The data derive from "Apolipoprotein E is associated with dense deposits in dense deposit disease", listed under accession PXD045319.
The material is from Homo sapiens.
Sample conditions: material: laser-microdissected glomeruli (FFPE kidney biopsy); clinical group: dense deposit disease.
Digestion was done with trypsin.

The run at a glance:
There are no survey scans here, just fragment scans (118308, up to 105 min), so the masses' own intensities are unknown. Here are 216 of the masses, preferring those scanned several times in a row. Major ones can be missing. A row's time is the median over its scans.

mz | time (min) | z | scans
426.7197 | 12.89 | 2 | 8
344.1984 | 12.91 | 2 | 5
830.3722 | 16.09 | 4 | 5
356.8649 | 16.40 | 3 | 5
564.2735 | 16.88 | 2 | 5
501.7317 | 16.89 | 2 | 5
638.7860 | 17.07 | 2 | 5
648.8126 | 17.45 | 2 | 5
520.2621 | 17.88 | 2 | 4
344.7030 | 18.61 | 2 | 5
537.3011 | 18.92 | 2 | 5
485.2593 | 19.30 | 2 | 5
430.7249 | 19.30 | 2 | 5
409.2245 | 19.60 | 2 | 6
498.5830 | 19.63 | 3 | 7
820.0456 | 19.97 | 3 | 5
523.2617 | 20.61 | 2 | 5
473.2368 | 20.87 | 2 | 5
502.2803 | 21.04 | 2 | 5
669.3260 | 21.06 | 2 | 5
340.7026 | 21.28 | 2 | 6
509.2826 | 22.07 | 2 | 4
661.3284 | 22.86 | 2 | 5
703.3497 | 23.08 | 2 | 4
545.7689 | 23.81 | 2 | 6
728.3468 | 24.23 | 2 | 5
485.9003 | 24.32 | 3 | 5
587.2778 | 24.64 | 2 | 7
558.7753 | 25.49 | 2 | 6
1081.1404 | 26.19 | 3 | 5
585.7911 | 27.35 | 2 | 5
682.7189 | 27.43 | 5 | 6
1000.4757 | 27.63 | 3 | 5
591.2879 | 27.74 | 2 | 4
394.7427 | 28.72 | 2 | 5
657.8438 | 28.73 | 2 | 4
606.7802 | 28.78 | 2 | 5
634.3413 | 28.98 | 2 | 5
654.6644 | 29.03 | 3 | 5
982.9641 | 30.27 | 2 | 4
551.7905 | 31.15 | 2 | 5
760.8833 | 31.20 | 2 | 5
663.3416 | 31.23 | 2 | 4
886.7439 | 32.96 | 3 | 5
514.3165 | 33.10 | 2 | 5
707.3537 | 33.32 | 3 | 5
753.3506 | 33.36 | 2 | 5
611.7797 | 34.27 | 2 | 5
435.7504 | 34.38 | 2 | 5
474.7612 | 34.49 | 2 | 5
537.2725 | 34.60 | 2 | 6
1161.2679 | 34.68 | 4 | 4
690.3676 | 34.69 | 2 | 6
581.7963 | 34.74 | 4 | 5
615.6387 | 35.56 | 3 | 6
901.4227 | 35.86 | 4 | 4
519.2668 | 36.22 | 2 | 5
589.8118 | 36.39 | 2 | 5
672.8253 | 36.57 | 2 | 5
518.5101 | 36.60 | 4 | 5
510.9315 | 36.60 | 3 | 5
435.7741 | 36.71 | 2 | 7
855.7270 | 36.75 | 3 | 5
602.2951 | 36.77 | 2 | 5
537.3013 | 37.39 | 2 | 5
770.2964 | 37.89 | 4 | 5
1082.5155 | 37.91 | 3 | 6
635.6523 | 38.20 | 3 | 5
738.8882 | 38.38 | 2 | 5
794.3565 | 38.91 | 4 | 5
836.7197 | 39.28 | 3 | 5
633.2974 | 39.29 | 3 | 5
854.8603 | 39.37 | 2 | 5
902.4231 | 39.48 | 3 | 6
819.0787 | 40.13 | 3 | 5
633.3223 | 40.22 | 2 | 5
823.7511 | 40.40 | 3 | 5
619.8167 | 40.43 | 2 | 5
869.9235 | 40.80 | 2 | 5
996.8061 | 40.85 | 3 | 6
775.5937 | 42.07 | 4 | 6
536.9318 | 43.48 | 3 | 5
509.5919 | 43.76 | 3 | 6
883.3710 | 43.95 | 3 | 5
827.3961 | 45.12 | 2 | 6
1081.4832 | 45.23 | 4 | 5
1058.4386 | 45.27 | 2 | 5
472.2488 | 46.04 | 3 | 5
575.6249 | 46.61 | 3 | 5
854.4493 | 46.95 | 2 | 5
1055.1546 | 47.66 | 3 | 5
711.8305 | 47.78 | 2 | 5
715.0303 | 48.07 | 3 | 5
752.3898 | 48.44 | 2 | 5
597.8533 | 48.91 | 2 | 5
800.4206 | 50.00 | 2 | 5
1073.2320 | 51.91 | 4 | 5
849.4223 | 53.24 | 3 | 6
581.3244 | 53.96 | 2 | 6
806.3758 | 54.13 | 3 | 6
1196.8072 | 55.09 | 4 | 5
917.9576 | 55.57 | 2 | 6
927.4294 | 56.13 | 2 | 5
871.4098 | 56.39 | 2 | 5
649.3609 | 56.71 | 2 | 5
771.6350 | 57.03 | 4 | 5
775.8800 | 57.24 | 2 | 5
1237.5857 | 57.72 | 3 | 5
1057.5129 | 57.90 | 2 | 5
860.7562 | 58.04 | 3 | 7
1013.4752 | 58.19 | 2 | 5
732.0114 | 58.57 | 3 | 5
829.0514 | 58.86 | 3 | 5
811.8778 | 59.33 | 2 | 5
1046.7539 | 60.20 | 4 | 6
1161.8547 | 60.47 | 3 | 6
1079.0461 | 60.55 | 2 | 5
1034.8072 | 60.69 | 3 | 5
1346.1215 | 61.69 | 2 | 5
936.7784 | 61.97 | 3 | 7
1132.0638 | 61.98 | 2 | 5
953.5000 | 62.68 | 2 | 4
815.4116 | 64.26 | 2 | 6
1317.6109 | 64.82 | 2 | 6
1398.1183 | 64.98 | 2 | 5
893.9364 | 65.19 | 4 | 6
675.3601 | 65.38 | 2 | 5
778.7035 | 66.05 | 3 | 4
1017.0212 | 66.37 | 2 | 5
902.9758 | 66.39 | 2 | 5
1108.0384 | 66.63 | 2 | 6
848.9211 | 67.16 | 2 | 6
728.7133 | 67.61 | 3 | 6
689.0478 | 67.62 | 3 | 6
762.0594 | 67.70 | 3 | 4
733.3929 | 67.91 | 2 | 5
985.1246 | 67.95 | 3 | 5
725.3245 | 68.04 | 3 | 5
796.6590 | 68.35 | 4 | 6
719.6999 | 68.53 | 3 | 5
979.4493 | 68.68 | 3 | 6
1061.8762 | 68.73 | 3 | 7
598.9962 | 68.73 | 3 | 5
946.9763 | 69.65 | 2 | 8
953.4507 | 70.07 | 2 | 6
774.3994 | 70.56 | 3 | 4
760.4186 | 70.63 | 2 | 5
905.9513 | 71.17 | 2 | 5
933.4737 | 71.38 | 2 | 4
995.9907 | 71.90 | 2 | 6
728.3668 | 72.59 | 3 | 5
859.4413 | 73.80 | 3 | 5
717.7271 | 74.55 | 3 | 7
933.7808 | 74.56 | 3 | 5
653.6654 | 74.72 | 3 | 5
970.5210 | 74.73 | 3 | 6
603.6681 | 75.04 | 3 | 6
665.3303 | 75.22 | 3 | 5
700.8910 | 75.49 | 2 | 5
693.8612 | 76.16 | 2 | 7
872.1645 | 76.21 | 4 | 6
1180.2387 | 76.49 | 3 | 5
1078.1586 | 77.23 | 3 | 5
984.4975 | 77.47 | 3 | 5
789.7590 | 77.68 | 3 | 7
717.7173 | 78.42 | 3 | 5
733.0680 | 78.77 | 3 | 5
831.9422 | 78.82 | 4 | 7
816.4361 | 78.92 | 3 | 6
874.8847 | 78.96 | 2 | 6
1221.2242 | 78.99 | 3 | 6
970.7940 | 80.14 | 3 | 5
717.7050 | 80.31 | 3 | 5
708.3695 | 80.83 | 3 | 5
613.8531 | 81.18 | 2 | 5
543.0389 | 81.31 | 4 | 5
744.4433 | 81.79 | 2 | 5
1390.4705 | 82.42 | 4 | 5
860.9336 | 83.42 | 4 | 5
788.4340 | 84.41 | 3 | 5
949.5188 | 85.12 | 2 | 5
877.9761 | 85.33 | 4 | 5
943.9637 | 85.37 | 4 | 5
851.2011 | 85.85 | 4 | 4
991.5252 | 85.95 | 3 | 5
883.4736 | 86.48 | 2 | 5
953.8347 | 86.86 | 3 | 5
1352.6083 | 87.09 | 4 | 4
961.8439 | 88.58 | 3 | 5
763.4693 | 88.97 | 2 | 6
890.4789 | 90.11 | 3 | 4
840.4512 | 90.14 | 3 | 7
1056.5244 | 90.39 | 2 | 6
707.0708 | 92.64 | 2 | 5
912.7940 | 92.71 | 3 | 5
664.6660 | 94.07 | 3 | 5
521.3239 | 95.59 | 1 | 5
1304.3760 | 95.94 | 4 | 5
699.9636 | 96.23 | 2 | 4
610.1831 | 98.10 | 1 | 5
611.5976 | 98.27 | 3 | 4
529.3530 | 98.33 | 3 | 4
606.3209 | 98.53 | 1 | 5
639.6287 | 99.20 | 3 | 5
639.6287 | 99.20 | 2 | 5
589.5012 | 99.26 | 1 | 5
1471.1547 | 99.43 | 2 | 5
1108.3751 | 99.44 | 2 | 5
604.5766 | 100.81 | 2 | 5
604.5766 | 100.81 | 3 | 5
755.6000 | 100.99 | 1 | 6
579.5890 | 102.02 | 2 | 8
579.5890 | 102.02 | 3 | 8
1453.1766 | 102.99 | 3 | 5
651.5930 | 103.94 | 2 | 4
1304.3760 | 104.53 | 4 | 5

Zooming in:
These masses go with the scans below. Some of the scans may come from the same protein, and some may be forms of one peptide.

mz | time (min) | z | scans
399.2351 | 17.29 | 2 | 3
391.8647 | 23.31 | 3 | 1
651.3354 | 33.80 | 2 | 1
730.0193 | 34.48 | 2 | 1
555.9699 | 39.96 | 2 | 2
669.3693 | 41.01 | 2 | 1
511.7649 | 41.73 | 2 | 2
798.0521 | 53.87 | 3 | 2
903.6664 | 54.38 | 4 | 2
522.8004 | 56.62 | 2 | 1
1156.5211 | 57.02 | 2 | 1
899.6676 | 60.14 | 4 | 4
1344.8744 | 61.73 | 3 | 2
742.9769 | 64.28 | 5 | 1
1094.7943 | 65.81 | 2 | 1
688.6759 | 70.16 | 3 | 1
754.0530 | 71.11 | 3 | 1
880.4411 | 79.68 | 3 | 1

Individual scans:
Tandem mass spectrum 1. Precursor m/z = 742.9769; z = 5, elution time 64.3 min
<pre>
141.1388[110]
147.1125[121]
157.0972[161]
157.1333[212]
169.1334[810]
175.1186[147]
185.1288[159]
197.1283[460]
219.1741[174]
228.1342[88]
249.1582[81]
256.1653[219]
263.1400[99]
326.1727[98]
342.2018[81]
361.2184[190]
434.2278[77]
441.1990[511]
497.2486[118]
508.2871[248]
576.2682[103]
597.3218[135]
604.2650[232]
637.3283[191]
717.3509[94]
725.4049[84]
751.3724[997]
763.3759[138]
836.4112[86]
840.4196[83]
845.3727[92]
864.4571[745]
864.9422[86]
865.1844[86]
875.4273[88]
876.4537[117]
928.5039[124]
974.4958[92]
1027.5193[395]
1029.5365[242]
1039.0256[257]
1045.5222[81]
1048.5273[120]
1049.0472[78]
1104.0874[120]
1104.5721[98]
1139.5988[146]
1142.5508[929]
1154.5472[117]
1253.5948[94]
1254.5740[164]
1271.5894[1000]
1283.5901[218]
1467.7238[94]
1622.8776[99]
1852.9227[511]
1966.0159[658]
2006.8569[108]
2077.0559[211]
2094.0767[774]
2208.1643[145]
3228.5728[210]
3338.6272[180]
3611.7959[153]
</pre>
Plausible peptides: no confident match

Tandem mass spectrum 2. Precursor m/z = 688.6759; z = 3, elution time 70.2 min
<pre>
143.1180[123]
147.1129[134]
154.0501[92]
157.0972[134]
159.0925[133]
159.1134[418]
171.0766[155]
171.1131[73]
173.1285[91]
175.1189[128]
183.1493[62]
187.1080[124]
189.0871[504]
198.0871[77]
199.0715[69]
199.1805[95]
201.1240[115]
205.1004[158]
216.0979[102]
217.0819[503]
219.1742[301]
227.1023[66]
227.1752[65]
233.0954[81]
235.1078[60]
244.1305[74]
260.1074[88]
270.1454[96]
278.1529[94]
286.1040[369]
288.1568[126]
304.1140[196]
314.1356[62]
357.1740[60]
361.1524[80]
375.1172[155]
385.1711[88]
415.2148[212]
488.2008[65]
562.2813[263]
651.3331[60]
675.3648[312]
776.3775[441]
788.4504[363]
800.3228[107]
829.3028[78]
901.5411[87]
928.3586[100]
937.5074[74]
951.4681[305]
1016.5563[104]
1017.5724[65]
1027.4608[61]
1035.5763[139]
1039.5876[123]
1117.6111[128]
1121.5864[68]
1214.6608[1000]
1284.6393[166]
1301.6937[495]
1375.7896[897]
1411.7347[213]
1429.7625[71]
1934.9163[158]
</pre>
Plausible peptides:
1) SESVTMQSPTDILLFHMK - high
Interpreted peaks: 147.1129 [y1]; 159.1134 [int SV-CO]; 173.1285 [int VT-CO]; 187.1080 [int SV]; 189.0871 [a2]; 198.0871 [int QS-H2O]; 199.0715 [b2-H2O]; 199.1805 [int IL-CO]; 201.1240 [int VT]; 205.1004 [int TM-CO]; 216.0979 [int QS]; 217.0819 [b2]; 227.1752 [int IL]; 233.0954 [int TM]; 260.1074 [int MQ]; 270.1454 [int SVT-H2O]; 278.1529 [y2]; 286.1040 [b3-H2O]; 288.1568 [int SVT]; 304.1140 [b3]; 314.1356 [int PTD]; 361.1524 [int TMQ]; 385.1711 [b4-H2O]; 415.2148 [y3]; 562.2813 [y4]; 675.3648 [y5]; 788.4504 [y6]; 901.5411 [y7]; 1016.5563 [y8]; 1117.6111 [y9]; 1214.6608 [y10]; 1301.6937 [y11]; 1411.7347 [y12-H2O]; 1429.7625 [y12]

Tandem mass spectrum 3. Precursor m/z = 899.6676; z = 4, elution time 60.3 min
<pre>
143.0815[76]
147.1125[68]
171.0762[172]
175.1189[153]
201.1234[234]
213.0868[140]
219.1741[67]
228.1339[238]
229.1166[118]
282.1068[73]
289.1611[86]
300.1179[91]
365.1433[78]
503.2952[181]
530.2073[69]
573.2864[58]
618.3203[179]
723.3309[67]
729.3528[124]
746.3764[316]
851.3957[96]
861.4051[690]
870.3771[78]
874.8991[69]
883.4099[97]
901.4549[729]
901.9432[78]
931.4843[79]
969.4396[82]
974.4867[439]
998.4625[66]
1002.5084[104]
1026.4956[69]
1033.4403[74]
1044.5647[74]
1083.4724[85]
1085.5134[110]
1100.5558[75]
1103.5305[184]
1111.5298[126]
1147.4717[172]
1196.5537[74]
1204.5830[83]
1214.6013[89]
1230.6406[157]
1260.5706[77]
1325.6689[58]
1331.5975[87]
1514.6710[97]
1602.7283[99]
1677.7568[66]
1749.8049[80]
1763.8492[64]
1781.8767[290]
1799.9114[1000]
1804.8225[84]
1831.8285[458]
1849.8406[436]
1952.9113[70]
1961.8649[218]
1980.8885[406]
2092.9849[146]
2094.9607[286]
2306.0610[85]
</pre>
Plausible peptides:
1) DIASTPHELYRN(+0.98)DYATMLPDSTEIDQDTINR - low
Interpreted peaks: 175.1189 [y1]; 201.1234 [a2]; 229.1166 [b2]; 282.1068 [int PDS-H2O]; 289.1611 [y2]; 300.1179 [int PDS]; 503.2952 [y4]; 530.2073 [int PDSTE]; 618.3203 [y5]; 729.3528 [y6-NH3]; 746.3764 [y6]; 851.3957 [b8]; 861.4051 [y7]; 974.4867 [y8]; 1085.5134 [y9-H2O]; 1103.5305 [y9]; 1196.5537 [b21^2]; 1204.5830 [y10]; 1831.8285 [b16-NH3]; 1961.8649 [b17-H2O]; 2092.9849 [b18]

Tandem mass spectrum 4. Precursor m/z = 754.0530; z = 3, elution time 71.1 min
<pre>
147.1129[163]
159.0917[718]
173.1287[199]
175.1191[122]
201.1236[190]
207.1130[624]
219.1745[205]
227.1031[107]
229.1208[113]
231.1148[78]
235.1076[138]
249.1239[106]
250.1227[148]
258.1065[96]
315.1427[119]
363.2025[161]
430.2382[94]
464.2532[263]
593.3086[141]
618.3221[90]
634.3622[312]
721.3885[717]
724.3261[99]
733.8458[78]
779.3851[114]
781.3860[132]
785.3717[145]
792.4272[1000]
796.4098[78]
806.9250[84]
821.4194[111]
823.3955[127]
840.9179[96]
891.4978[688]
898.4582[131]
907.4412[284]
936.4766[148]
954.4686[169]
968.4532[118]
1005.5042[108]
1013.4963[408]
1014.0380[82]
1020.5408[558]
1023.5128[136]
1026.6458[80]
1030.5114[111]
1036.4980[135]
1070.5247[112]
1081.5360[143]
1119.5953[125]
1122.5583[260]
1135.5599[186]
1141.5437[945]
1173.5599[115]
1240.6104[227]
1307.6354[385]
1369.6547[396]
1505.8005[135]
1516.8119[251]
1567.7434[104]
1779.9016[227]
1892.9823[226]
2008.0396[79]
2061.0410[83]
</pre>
Plausible peptides:
1) AYWQVHLDQVEVASGLTLCK - high
Interpreted peaks: 147.1129 [y1]; 159.0917 [imm(W)]; 201.1236 [int LD-CO]; 207.1130 [a2]; 229.1208 [int LD]; 235.1076 [b2]; 250.1227 [y2]; 315.1427 [int WQ]; 363.2025 [y3]; 464.2532 [y4]; 634.3622 [y6]; 721.3885 [y7]; 785.3717 [b6]; 792.4272 [y8]; 806.9250 [y15^2]; 891.4978 [y9]; 898.4582 [b7]; 1013.4963 [b8]; 1020.5408 [y10]; 1119.5953 [y11]; 1141.5437 [b9]; 1240.6104 [b10]; 1369.6547 [b11]; 2008.0396 [y18-H2O]

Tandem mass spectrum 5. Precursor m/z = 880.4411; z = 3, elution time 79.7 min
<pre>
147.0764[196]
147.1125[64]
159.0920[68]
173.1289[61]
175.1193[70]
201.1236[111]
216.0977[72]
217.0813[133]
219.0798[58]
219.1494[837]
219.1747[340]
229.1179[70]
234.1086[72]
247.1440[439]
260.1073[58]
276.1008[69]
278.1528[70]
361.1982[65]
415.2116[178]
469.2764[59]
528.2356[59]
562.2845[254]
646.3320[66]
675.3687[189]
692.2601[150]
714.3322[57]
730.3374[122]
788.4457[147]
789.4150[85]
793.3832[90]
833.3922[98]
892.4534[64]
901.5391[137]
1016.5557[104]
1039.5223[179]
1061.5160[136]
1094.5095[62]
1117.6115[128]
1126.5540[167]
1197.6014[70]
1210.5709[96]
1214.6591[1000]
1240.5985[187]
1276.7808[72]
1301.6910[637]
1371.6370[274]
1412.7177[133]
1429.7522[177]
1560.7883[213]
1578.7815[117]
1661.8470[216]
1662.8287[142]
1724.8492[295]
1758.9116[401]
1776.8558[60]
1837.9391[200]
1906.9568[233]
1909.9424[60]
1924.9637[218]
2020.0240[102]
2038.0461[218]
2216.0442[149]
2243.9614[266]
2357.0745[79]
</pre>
Against scan 2, the neutral mass is about 575.30 Da heavier. The peaks in common include scan 2's y5, y6, y7, y8, y9, y10, y11 and y12.
Plausible peptides:
1) FVLDTSESVTMQSPTDILLFHMK - high
Interpreted peaks: 147.1125 [y1]; 173.1289 [int VT-CO]; 201.1236 [int VT]; 216.0977 [int QS]; 217.0813 [int DT]; 219.1494 [a2]; 229.1179 [int LD]; 247.1440 [b2]; 260.1073 [int MQ]; 278.1528 [y2]; 415.2116 [y3]; 562.2845 [y4]; 675.3687 [y5]; 788.4457 [y6]; 901.5391 [y7]; 1016.5557 [y8]; 1061.5160 [b10-H2O]; 1117.6115 [y9]; 1210.5709 [b11]; 1214.6591 [y10]; 1301.6910 [y11]; 1412.7177 [y12-NH3]; 1429.7522 [y12]; 1560.7883 [y13]; 1661.8470 [y14]

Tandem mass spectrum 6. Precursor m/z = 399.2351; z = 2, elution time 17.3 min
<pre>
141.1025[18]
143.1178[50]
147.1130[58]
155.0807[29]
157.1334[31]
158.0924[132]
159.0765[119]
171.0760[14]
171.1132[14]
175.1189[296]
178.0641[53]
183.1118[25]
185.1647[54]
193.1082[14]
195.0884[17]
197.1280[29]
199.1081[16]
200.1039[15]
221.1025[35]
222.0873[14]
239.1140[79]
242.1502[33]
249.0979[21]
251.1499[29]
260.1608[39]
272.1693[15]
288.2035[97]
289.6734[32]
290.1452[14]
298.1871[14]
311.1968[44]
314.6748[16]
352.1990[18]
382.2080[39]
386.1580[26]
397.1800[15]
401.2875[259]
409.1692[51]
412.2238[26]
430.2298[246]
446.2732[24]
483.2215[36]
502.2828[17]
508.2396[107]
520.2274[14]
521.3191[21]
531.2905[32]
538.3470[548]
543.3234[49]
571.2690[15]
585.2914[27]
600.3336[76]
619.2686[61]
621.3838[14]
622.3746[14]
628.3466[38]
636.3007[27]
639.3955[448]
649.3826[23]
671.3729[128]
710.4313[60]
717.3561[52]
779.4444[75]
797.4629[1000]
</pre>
Plausible peptides:
1) SATHLLR - high
Interpreted peaks: 158.0924 [y1-NH3]; 159.0765 [b2]; 175.1189 [y1]; 221.1025 [int TH-H2O]; 239.1140 [int TH]; 251.1499 [int HL]; 288.2035 [y2]; 311.1968 [y5-H2O^2]; 352.1990 [int THL]; 397.1800 [b4]; 401.2875 [y3]; 521.3191 [y4-NH3]; 538.3470 [y4]; 621.3838 [y5-H2O]; 639.3955 [y5]; 710.4313 [y6]; 797.4629 [precursor]

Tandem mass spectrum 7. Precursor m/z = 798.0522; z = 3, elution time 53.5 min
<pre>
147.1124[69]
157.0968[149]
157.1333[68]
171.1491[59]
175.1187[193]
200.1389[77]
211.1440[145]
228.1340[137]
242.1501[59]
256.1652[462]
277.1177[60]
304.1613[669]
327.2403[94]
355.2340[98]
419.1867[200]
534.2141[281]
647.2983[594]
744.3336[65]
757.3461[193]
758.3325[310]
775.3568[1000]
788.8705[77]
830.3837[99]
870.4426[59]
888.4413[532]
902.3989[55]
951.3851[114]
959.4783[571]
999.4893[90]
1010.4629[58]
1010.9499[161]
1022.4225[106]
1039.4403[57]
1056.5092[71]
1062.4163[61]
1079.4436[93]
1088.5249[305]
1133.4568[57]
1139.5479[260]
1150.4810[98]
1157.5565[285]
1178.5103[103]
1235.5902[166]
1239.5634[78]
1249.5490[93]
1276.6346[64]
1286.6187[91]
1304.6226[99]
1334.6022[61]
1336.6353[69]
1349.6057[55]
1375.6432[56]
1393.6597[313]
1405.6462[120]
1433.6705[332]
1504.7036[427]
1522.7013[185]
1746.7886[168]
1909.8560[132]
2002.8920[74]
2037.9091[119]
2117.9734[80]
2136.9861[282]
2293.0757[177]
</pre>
Plausible peptides:
1) VGVVQYSHEGTFEAIQLDDER - high
Interpreted peaks: 157.0968 [b2]; 175.1187 [y1]; 200.1389 [int VQ-CO]; 228.1340 [int VQ]; 242.1501 [int IQ]; 256.1652 [b3]; 277.1177 [int FE]; 304.1613 [y2]; 327.2403 [a4]; 355.2340 [b4]; 419.1867 [y3]; 534.2141 [y4]; 647.2983 [y5]; 757.3461 [y6-H2O]; 758.3325 [y6-NH3]; 775.3568 [y6]; 830.3837 [y14^2]; 870.4426 [b8]; 888.4413 [y7]; 959.4783 [y8]; 999.4893 [b9]; 1010.4629 [y17-H2O^2]; 1010.9499 [y17-NH3^2]; 1056.5092 [b10]; 1088.5249 [y9]; 1139.5479 [b11-H2O]; 1157.5565 [b11]; 1235.5902 [y10]; 1276.6346 [a12]; 1286.6187 [b12-H2O]; 1304.6226 [b12]; 1336.6353 [y11]; 1375.6432 [y12-H2O]; 1393.6597 [y12]; 1433.6705 [b13]; 1504.7036 [b14]; 1522.7013 [y13]; 1746.7886 [y15]; 1909.8560 [y16]; 2037.9091 [y17]; 2136.9861 [y18]; 2293.0757 [y20]

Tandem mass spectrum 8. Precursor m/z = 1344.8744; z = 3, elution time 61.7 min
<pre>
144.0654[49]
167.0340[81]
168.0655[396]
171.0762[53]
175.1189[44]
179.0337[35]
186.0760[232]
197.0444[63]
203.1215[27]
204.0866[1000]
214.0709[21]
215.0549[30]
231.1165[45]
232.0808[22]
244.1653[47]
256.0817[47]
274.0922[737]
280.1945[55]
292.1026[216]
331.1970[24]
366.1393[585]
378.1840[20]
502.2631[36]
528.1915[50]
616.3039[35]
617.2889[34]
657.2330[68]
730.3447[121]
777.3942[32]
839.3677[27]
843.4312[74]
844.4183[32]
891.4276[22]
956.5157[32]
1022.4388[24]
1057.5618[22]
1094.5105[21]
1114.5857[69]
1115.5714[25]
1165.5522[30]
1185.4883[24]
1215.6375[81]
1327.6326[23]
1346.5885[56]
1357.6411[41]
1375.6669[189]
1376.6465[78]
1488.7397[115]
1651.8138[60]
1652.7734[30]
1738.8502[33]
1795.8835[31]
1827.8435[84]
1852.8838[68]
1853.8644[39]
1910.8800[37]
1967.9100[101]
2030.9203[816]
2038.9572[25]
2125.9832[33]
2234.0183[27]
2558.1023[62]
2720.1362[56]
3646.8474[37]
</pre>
Plausible peptides:
1) GTFTDC(+57.02)ALAN(+2204.77)MTEQIR - fairly high
Interpreted peaks: 144.0654 [HexNAc fragment oxonium]; 168.0655 [HexNAc-2H2O oxonium]; 175.1189 [y1]; 186.0760 [HexNAc-H2O oxonium]; 204.0866 [HexNAc oxonium]; 274.0922 [NeuAc-H2O oxonium]; 292.1026 [NeuAc oxonium]; 366.1393 [HexHexNAc oxonium]; 528.1915 [Hex2HexNAc oxonium]; 657.2330 [HexHexNAcNeuAc oxonium]; 777.3942 [y6]; 891.4276 [y7]; 1057.5618 [y9-H2O]; 1652.7734 [y14-NH3]; 1827.8435 [Y0]; 2030.9203 [Y1]; 2234.0183 [Y2]; 2558.1023 [Y4]; 2720.1362 [Y5]

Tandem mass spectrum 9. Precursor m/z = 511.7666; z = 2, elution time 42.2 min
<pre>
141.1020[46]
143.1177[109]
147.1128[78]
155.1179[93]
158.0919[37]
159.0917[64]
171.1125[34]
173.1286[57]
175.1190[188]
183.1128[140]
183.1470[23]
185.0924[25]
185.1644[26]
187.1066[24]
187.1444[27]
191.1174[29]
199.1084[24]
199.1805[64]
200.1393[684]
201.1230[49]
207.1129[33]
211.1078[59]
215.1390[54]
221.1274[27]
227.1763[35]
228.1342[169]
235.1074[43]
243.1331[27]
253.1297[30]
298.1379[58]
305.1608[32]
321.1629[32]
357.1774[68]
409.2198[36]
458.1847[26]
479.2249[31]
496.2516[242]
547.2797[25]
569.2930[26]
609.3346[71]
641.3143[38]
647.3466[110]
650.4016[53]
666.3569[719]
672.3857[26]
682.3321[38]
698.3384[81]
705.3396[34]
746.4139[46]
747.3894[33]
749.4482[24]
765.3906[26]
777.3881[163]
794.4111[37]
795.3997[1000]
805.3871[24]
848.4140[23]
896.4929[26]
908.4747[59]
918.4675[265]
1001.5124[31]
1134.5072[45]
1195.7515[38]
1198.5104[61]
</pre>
Plausible peptides:
1) NLQ(+0.98)GISSFR - high
Interpreted peaks: 143.1177 [int GI-CO]; 158.0919 [y1-NH3]; 171.1125 [int GI]; 173.1286 [int IS-CO]; 175.1190 [y1]; 183.1128 [int IS-H2O]; 200.1393 [a2]; 201.1230 [int IS]; 207.1129 [int SF-CO]; 211.1078 [b2-NH3]; 215.1390 [int LQ(+0.98)-CO]; 228.1342 [b2]; 235.1074 [int SF]; 243.1331 [int LQ(+0.98)]; 305.1608 [y2-NH3]; 357.1774 [b3]; 409.2198 [y3]; 479.2249 [y4-NH3]; 496.2516 [y4]; 609.3346 [y5]; 666.3569 [y6]; 777.3881 [y7-H2O]; 795.3997 [y7]; 848.4140 [b8]

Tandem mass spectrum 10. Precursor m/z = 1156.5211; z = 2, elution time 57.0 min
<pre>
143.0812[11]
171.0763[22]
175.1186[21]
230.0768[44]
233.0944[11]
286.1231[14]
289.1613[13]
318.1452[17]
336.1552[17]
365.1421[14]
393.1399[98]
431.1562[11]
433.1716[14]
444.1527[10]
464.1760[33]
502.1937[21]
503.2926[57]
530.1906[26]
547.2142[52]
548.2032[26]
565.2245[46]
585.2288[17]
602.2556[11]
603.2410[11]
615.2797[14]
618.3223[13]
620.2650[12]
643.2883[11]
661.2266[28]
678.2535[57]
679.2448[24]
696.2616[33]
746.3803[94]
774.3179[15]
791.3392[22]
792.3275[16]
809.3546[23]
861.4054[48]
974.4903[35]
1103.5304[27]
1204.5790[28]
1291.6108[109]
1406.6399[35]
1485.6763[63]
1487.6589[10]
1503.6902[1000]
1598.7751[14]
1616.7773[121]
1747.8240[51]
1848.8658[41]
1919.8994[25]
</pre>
Plausible peptides:
1) NDYATMLPDSTEIDQDTINR - high
Interpreted peaks: 175.1186 [y1]; 230.0768 [b2]; 233.0944 [int TM]; 289.1613 [y2]; 318.1452 [int YAT-H2O]; 336.1552 [int YAT]; 365.1421 [a3]; 393.1399 [b3]; 464.1760 [b4]; 503.2926 [y4]; 547.2142 [b5-H2O]; 548.2032 [b5-NH3]; 565.2245 [b5]; 618.3223 [y5]; 643.2883 [int PDSTEI]; 678.2535 [b6-H2O]; 679.2448 [b6-NH3]; 696.2616 [b6]; 746.3803 [y6]; 791.3392 [b7-H2O]; 792.3275 [b7-NH3]; 809.3546 [b7]; 861.4054 [y7]; 974.4903 [y8]; 1103.5304 [y9]; 1204.5790 [y10]; 1291.6108 [y11]; 1406.6399 [y12]; 1485.6763 [y13-H2O]; 1503.6902 [y13]; 1598.7751 [y14-H2O]; 1616.7773 [y14]; 1747.8240 [y15]; 1848.8658 [y16]; 1919.8994 [y17]

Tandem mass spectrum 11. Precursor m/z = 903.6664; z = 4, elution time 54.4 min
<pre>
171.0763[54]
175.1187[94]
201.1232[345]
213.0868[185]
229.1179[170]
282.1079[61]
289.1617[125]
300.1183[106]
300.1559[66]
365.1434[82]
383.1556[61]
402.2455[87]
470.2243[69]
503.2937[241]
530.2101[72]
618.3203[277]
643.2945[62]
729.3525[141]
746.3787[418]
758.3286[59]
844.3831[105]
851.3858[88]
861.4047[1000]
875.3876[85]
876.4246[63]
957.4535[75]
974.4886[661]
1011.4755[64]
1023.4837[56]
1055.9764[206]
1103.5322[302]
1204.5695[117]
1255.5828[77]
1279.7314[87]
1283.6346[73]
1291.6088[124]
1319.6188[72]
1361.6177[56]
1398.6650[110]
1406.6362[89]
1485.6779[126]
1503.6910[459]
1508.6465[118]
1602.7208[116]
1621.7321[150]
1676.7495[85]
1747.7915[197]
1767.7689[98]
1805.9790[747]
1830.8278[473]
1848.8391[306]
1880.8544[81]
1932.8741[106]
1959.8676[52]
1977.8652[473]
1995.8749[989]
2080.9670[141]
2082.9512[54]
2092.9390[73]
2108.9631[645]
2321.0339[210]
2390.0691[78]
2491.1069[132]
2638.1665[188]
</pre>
Relative to scan 10, the neutral mass is about 1299.61 Da heavier. The peaks in common include scan 10's y6, y7, y8, y9, y10, y11, y12 and y13. Shifted by that mass: that scan's b6 to 1995.8749 (b17 here), b7 to 2108.9631 (b18 here).
Plausible peptides:
1) DIASTPHELYRN(+0.98)DYATM(+15.99)LPDSTEIDQDTINR - fairly high
Interpreted peaks: 175.1187 [y1]; 201.1232 [a2]; 213.0868 [int PD]; 229.1179 [b2]; 282.1079 [int PDS-H2O]; 289.1617 [y2]; 300.1183 [int PDS]; 300.1559 [b3]; 402.2455 [y3]; 470.2243 [b5-H2O]; 503.2937 [y4]; 530.2101 [int PDSTE]; 618.3203 [y5]; 643.2945 [int PDSTEI]; 729.3525 [y6-NH3]; 746.3787 [y6]; 844.3831 [y7-NH3]; 851.3858 [b8]; 861.4047 [y7]; 974.4886 [y8]; 1103.5322 [y9]; 1204.5695 [y10]; 1283.6346 [b11]; 1291.6088 [y11]; 1398.6650 [b12]; 1406.6362 [y12]; 1485.6779 [y13-H2O]; 1503.6910 [y13]; 1676.7495 [b14]; 1747.7915 [b15]; 1830.8278 [b16-H2O]; 1848.8391 [b16]; 1977.8652 [b17-H2O]; 1995.8749 [b17]; 2080.9670 [a18]; 2108.9631 [b18]; 2321.0339 [b20]; 2390.0691 [b21-H2O]; 2491.1069 [b22-H2O]; 2638.1665 [b23]

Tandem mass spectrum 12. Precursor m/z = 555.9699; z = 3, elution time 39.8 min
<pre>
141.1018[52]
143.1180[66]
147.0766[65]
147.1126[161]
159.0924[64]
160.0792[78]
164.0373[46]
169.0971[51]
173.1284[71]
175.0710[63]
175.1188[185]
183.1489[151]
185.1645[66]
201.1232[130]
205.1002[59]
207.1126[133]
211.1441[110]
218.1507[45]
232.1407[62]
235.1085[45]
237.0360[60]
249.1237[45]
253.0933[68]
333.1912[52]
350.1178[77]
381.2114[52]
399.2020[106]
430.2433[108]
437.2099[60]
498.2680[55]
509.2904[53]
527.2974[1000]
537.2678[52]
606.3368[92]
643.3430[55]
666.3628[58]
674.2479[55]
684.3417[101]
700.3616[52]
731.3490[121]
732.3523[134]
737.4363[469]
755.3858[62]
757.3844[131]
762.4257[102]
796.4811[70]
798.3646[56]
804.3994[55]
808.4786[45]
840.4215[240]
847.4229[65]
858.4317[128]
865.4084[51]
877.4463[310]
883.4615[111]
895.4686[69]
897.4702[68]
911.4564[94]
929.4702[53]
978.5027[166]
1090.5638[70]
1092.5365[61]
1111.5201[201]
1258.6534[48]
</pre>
Plausible peptides:
1) SSTKPAAGGTAPLPPWK - high
Interpreted peaks: 141.1018 [int PA-CO]; 147.0766 [a2]; 147.1126 [y1]; 159.0924 [imm(W)]; 169.0971 [int PA]; 175.0710 [b2]; 183.1489 [int PL-CO]; 207.1126 [y3-NH3^2]; 211.1441 [int PL]; 333.1912 [y2]; 430.2433 [y3]; 509.2904 [y4-H2O]; 527.2974 [y4]; 643.3430 [b7]; 700.3616 [b8]; 737.4363 [y6]; 757.3844 [b9]; 808.4786 [y7]; 840.4215 [b10-H2O]; 858.4317 [b10]; 911.4564 [b11-H2O]; 929.4702 [b11]

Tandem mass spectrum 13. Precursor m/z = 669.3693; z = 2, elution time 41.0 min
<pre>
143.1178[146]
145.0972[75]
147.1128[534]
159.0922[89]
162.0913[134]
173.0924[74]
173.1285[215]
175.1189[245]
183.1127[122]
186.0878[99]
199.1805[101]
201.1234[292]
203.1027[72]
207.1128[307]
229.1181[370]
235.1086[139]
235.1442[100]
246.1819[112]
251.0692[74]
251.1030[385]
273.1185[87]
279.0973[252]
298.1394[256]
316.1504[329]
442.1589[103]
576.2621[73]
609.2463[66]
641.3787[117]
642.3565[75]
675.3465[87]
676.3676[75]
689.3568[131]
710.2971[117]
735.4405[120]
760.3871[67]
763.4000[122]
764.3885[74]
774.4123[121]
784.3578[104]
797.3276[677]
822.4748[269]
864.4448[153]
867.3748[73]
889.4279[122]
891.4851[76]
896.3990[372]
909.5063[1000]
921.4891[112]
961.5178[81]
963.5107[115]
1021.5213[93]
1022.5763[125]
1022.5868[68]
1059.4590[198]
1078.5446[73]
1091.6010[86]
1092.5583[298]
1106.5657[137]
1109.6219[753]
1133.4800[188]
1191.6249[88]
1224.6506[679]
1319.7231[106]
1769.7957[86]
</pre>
Plausible peptides:
1) IDSLSSFK(+14.02)EAVK - medium
2) IDSLSSFKE(+14.02)AVK - very low
The peaks do not settle the modification site.
Interpreted peaks for the first candidate: 147.1128 [y1]; 201.1234 [a2]; 207.1128 [int SF-CO]; 229.1181 [b2]; 235.1086 [int SF]; 246.1819 [y2]; 298.1394 [b3-H2O]; 316.1504 [b3]; 735.4405 [y6]; 822.4748 [y7]; 891.4851 [y8-H2O]; 909.5063 [y8]; 1021.5213 [b9]; 1022.5868 [y9]; 1091.6010 [y10-H2O]; 1092.5583 [b10]; 1109.6219 [y10]; 1191.6249 [b11]; 1224.6506 [y11]

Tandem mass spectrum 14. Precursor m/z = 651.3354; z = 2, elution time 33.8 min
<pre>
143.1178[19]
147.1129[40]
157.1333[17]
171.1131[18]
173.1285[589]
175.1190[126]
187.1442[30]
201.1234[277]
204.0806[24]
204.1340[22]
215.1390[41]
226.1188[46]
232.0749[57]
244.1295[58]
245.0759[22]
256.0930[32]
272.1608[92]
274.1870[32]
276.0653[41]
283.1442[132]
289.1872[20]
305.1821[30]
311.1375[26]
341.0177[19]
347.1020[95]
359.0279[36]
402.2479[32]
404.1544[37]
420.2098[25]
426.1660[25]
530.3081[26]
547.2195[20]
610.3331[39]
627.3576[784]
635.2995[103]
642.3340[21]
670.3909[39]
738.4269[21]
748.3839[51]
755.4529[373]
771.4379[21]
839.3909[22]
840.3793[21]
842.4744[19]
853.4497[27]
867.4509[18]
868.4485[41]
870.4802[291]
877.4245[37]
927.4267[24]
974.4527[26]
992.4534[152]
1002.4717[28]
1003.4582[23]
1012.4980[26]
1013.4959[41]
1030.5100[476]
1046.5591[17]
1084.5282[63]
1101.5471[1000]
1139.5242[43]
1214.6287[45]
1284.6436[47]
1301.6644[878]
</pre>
Plausible peptides:
1) SIAC(+57.02)DKPQQVR - high
Interpreted peaks: 173.1285 [a2]; 175.1190 [y1]; 201.1234 [b2]; 204.0806 [int AC(+57.02)-CO]; 226.1188 [int PQ]; 232.0749 [int AC(+57.02)]; 244.1295 [int DK]; 272.1608 [b3]; 274.1870 [y2]; 276.0653 [int C(+57.02)D]; 347.1020 [int AC(+57.02)D]; 402.2479 [y3]; 530.3081 [y4]; 547.2195 [b5]; 610.3331 [y5-NH3]; 627.3576 [y5]; 642.3340 [precursor-H2O^2]; 738.4269 [y6-NH3]; 755.4529 [y6]; 853.4497 [y7-NH3]; 870.4802 [y7]; 1012.4980 [y8-H2O]; 1030.5100 [y8]; 1084.5282 [y9-NH3]; 1101.5471 [y9]; 1214.6287 [y10]; 1301.6644 [precursor]

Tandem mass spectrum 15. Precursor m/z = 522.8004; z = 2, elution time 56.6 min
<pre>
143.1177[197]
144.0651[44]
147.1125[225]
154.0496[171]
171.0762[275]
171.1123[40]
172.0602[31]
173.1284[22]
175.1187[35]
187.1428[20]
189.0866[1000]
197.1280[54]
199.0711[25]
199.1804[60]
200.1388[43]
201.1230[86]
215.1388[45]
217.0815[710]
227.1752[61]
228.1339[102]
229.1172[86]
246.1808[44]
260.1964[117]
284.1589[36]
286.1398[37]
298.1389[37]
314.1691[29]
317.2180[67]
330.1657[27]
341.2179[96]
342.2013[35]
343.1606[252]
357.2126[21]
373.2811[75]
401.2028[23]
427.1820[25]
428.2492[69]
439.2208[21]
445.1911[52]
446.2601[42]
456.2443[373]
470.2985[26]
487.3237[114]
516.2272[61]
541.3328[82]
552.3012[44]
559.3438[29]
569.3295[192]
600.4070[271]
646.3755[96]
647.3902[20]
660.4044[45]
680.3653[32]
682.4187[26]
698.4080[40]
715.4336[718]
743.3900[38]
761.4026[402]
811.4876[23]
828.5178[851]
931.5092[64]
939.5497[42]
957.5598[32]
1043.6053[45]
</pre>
Plausible peptides:
1) SEIDLNLIK - high
Interpreted peaks: 147.1125 [y1]; 189.0866 [a2]; 199.0711 [b2-H2O]; 199.1804 [int LI-CO]; 200.1388 [int LN-CO]; 201.1230 [int ID-CO]; 217.0815 [b2]; 227.1752 [int LI]; 228.1339 [int LN]; 229.1172 [int ID]; 260.1964 [y2]; 330.1657 [b3]; 341.2179 [int LNL]; 342.2013 [int IDL]; 343.1606 [int DLN]; 373.2811 [y3]; 427.1820 [b4-H2O]; 445.1911 [b4]; 456.2443 [int IDLN]; 470.2985 [y4-NH3]; 487.3237 [y4]; 600.4070 [y5]; 698.4080 [y6-NH3]; 715.4336 [y6]; 811.4876 [y7-NH3]; 828.5178 [y7]; 939.5497 [y8-H2O]; 957.5598 [y8]

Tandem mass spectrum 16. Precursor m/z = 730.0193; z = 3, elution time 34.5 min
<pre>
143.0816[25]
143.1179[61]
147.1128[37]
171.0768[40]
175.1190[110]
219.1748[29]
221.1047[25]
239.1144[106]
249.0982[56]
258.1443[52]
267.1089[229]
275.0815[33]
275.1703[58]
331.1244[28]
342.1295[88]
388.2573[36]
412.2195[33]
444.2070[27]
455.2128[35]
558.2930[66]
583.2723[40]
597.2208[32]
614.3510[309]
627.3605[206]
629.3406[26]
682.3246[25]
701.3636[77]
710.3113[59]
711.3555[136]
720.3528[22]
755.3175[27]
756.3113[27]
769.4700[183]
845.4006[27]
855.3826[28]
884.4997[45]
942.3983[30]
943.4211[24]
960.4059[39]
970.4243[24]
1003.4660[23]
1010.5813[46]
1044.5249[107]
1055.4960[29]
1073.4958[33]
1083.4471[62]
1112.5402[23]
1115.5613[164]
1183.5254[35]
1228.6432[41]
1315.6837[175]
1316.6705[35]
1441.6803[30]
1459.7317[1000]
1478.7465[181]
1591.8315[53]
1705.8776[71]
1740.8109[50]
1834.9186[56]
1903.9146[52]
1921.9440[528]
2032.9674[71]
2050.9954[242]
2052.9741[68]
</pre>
Plausible peptides:
1) HESENLYSIAC(+57.02)DK(+14.02)PQQVR - fairly high
Interpreted peaks: 175.1190 [y1]; 239.1144 [a2]; 249.0982 [b2-H2O]; 258.1443 [int DK(+14.02)]; 267.1089 [b2]; 331.1244 [int SEN]; 444.2070 [int SENL]; 558.2930 [y9^2]; 597.2208 [b5]; 627.3605 [y5]; 710.3113 [b6]; 769.4700 [y6]; 884.4997 [y7]; 942.3983 [b8-H2O]; 960.4059 [b8]; 1044.5249 [y8]; 1055.4960 [b9-H2O]; 1073.4958 [b9]; 1115.5613 [y9]; 1228.6432 [y10]; 1315.6837 [y11]; 1478.7465 [y12]; 1591.8315 [y13]; 1705.8776 [y14]; 1834.9186 [y15]; 1903.9146 [y16-H2O]; 1921.9440 [y16]; 2032.9674 [y17-H2O]; 2050.9954 [y17]

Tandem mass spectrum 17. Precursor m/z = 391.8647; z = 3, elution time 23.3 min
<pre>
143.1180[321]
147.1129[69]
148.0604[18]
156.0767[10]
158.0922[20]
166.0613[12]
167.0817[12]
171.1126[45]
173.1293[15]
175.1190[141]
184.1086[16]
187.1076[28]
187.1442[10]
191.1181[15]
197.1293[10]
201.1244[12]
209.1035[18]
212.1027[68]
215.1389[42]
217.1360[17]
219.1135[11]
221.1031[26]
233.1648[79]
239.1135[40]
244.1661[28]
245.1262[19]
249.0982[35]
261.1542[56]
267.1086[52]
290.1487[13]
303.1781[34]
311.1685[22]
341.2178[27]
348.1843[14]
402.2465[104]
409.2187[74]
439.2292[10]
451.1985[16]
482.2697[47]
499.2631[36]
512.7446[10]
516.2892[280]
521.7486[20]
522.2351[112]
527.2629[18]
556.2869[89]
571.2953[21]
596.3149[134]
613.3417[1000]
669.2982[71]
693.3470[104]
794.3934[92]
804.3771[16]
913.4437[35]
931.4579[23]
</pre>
Plausible peptides:
1) LEHTHFFSR - high
Interpreted peaks: 158.0922 [y1-NH3]; 175.1190 [y1]; 215.1389 [a2]; 245.1262 [y2-NH3]; 409.2187 [y3]; 521.7486 [y8-H2O^2]; 522.2351 [y8-NH3^2]; 556.2869 [y4]; 693.3470 [y5]; 794.3934 [y6]; 913.4437 [y7-H2O]; 931.4579 [y7]

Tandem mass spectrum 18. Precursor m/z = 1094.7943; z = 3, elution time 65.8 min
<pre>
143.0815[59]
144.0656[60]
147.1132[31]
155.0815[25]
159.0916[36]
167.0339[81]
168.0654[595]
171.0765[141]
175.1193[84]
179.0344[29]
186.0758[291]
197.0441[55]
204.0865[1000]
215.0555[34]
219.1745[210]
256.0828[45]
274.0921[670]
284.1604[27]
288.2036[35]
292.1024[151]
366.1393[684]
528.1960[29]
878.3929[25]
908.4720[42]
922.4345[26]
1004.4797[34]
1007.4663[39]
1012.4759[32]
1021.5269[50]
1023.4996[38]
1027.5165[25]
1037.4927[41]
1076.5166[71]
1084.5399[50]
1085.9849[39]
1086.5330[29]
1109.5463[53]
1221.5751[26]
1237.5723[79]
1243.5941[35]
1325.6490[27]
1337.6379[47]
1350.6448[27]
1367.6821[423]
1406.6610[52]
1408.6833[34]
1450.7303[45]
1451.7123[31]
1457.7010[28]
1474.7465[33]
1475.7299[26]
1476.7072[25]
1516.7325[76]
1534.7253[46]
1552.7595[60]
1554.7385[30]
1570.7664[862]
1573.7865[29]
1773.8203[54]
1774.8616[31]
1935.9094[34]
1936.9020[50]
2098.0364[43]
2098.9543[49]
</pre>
Plausible peptides:
1) N(+1913.68)MTLFSDLVAEK at M+1 - fairly high
Interpreted peaks: 144.0656 [HexNAc fragment oxonium]; 147.1132 [y1]; 168.0654 [HexNAc-2H2O oxonium]; 186.0758 [HexNAc-H2O oxonium]; 204.0865 [HexNAc oxonium]; 274.0921 [NeuAc-H2O oxonium]; 292.1024 [NeuAc oxonium]; 366.1393 [HexHexNAc oxonium]; 528.1960 [Hex2HexNAc oxonium]; 908.4720 [y8]; 922.4345 [b8]; 1004.4797 [b9-NH3]; 1221.5751 [b11]; 1367.6821 [Y0]; 1570.7664 [Y1]; 1773.8203 [Y2]; 1935.9094 [Y3]; 1936.9020 [Y3 13C]

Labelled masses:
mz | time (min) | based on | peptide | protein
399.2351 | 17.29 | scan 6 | SATHLLR | ANXA8 (or a close relative)
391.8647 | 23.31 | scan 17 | LEHTHFFSR | C11orf54
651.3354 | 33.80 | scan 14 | SIAC(+57.02)DKPQQVR | COL6A2
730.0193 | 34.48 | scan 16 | HESENLYSIAC(+57.02)DK(+14.02)PQQVR | COL6A2
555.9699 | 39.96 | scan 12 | SSTKPAAGGTAPLPPWK | ZYX
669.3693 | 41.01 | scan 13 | IDSLSSFK(+14.02)EAVK (site uncertain) | COL6A2
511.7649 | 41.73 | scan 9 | NLQ(+0.98)GISSFR | COL6A2
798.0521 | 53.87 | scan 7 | VGVVQYSHEGTFEAIQLDDER | COL6A2
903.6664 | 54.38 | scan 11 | DIASTPHELYRN(+0.98)DYATM(+15.99)LPDSTEIDQDTINR | COL6A2
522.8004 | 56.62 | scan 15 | SEIDLNLIK | ANXA8 (or a close relative)
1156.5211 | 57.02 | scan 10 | NDYATMLPDSTEIDQDTINR | COL6A2
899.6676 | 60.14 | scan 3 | DIASTPHELYRN(+0.98)DYATMLPDSTEIDQDTINR (only a guess) | COL6A2, if the peptide is right
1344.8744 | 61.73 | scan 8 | GTFTDC(+57.02)ALAN(+2204.77)MTEQIR | COL6A2
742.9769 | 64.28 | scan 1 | unknown | -
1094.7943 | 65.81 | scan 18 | N(+1913.68)MTLFSDLVAEK at M+1 | COL6A2
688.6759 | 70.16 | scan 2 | SESVTMQSPTDILLFHMK | COL6A2
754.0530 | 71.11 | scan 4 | AYWQVHLDQVEVASGLTLCK | CTSD
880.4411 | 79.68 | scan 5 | FVLDTSESVTMQSPTDILLFHMK | COL6A2

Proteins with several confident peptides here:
- Scans 2, 5, 7, 8, 9, 10, 11, 13, 14, 16 and 18: 11 peptides of Collagen alpha-2(VI) chain (COL6A2, P12110). These scans cover residues 49-71, 121-129, 131-146, 203-233, 660-692 and 767-796 of its 1019 residues. Scan 3 may belong here too.
- Scans 6 and 15: 2 peptides of Annexin A8 (ANXA8, P13928). These scans cover residues 209-215 and 284-292 of its 327 residues. Each could also come from a close relative.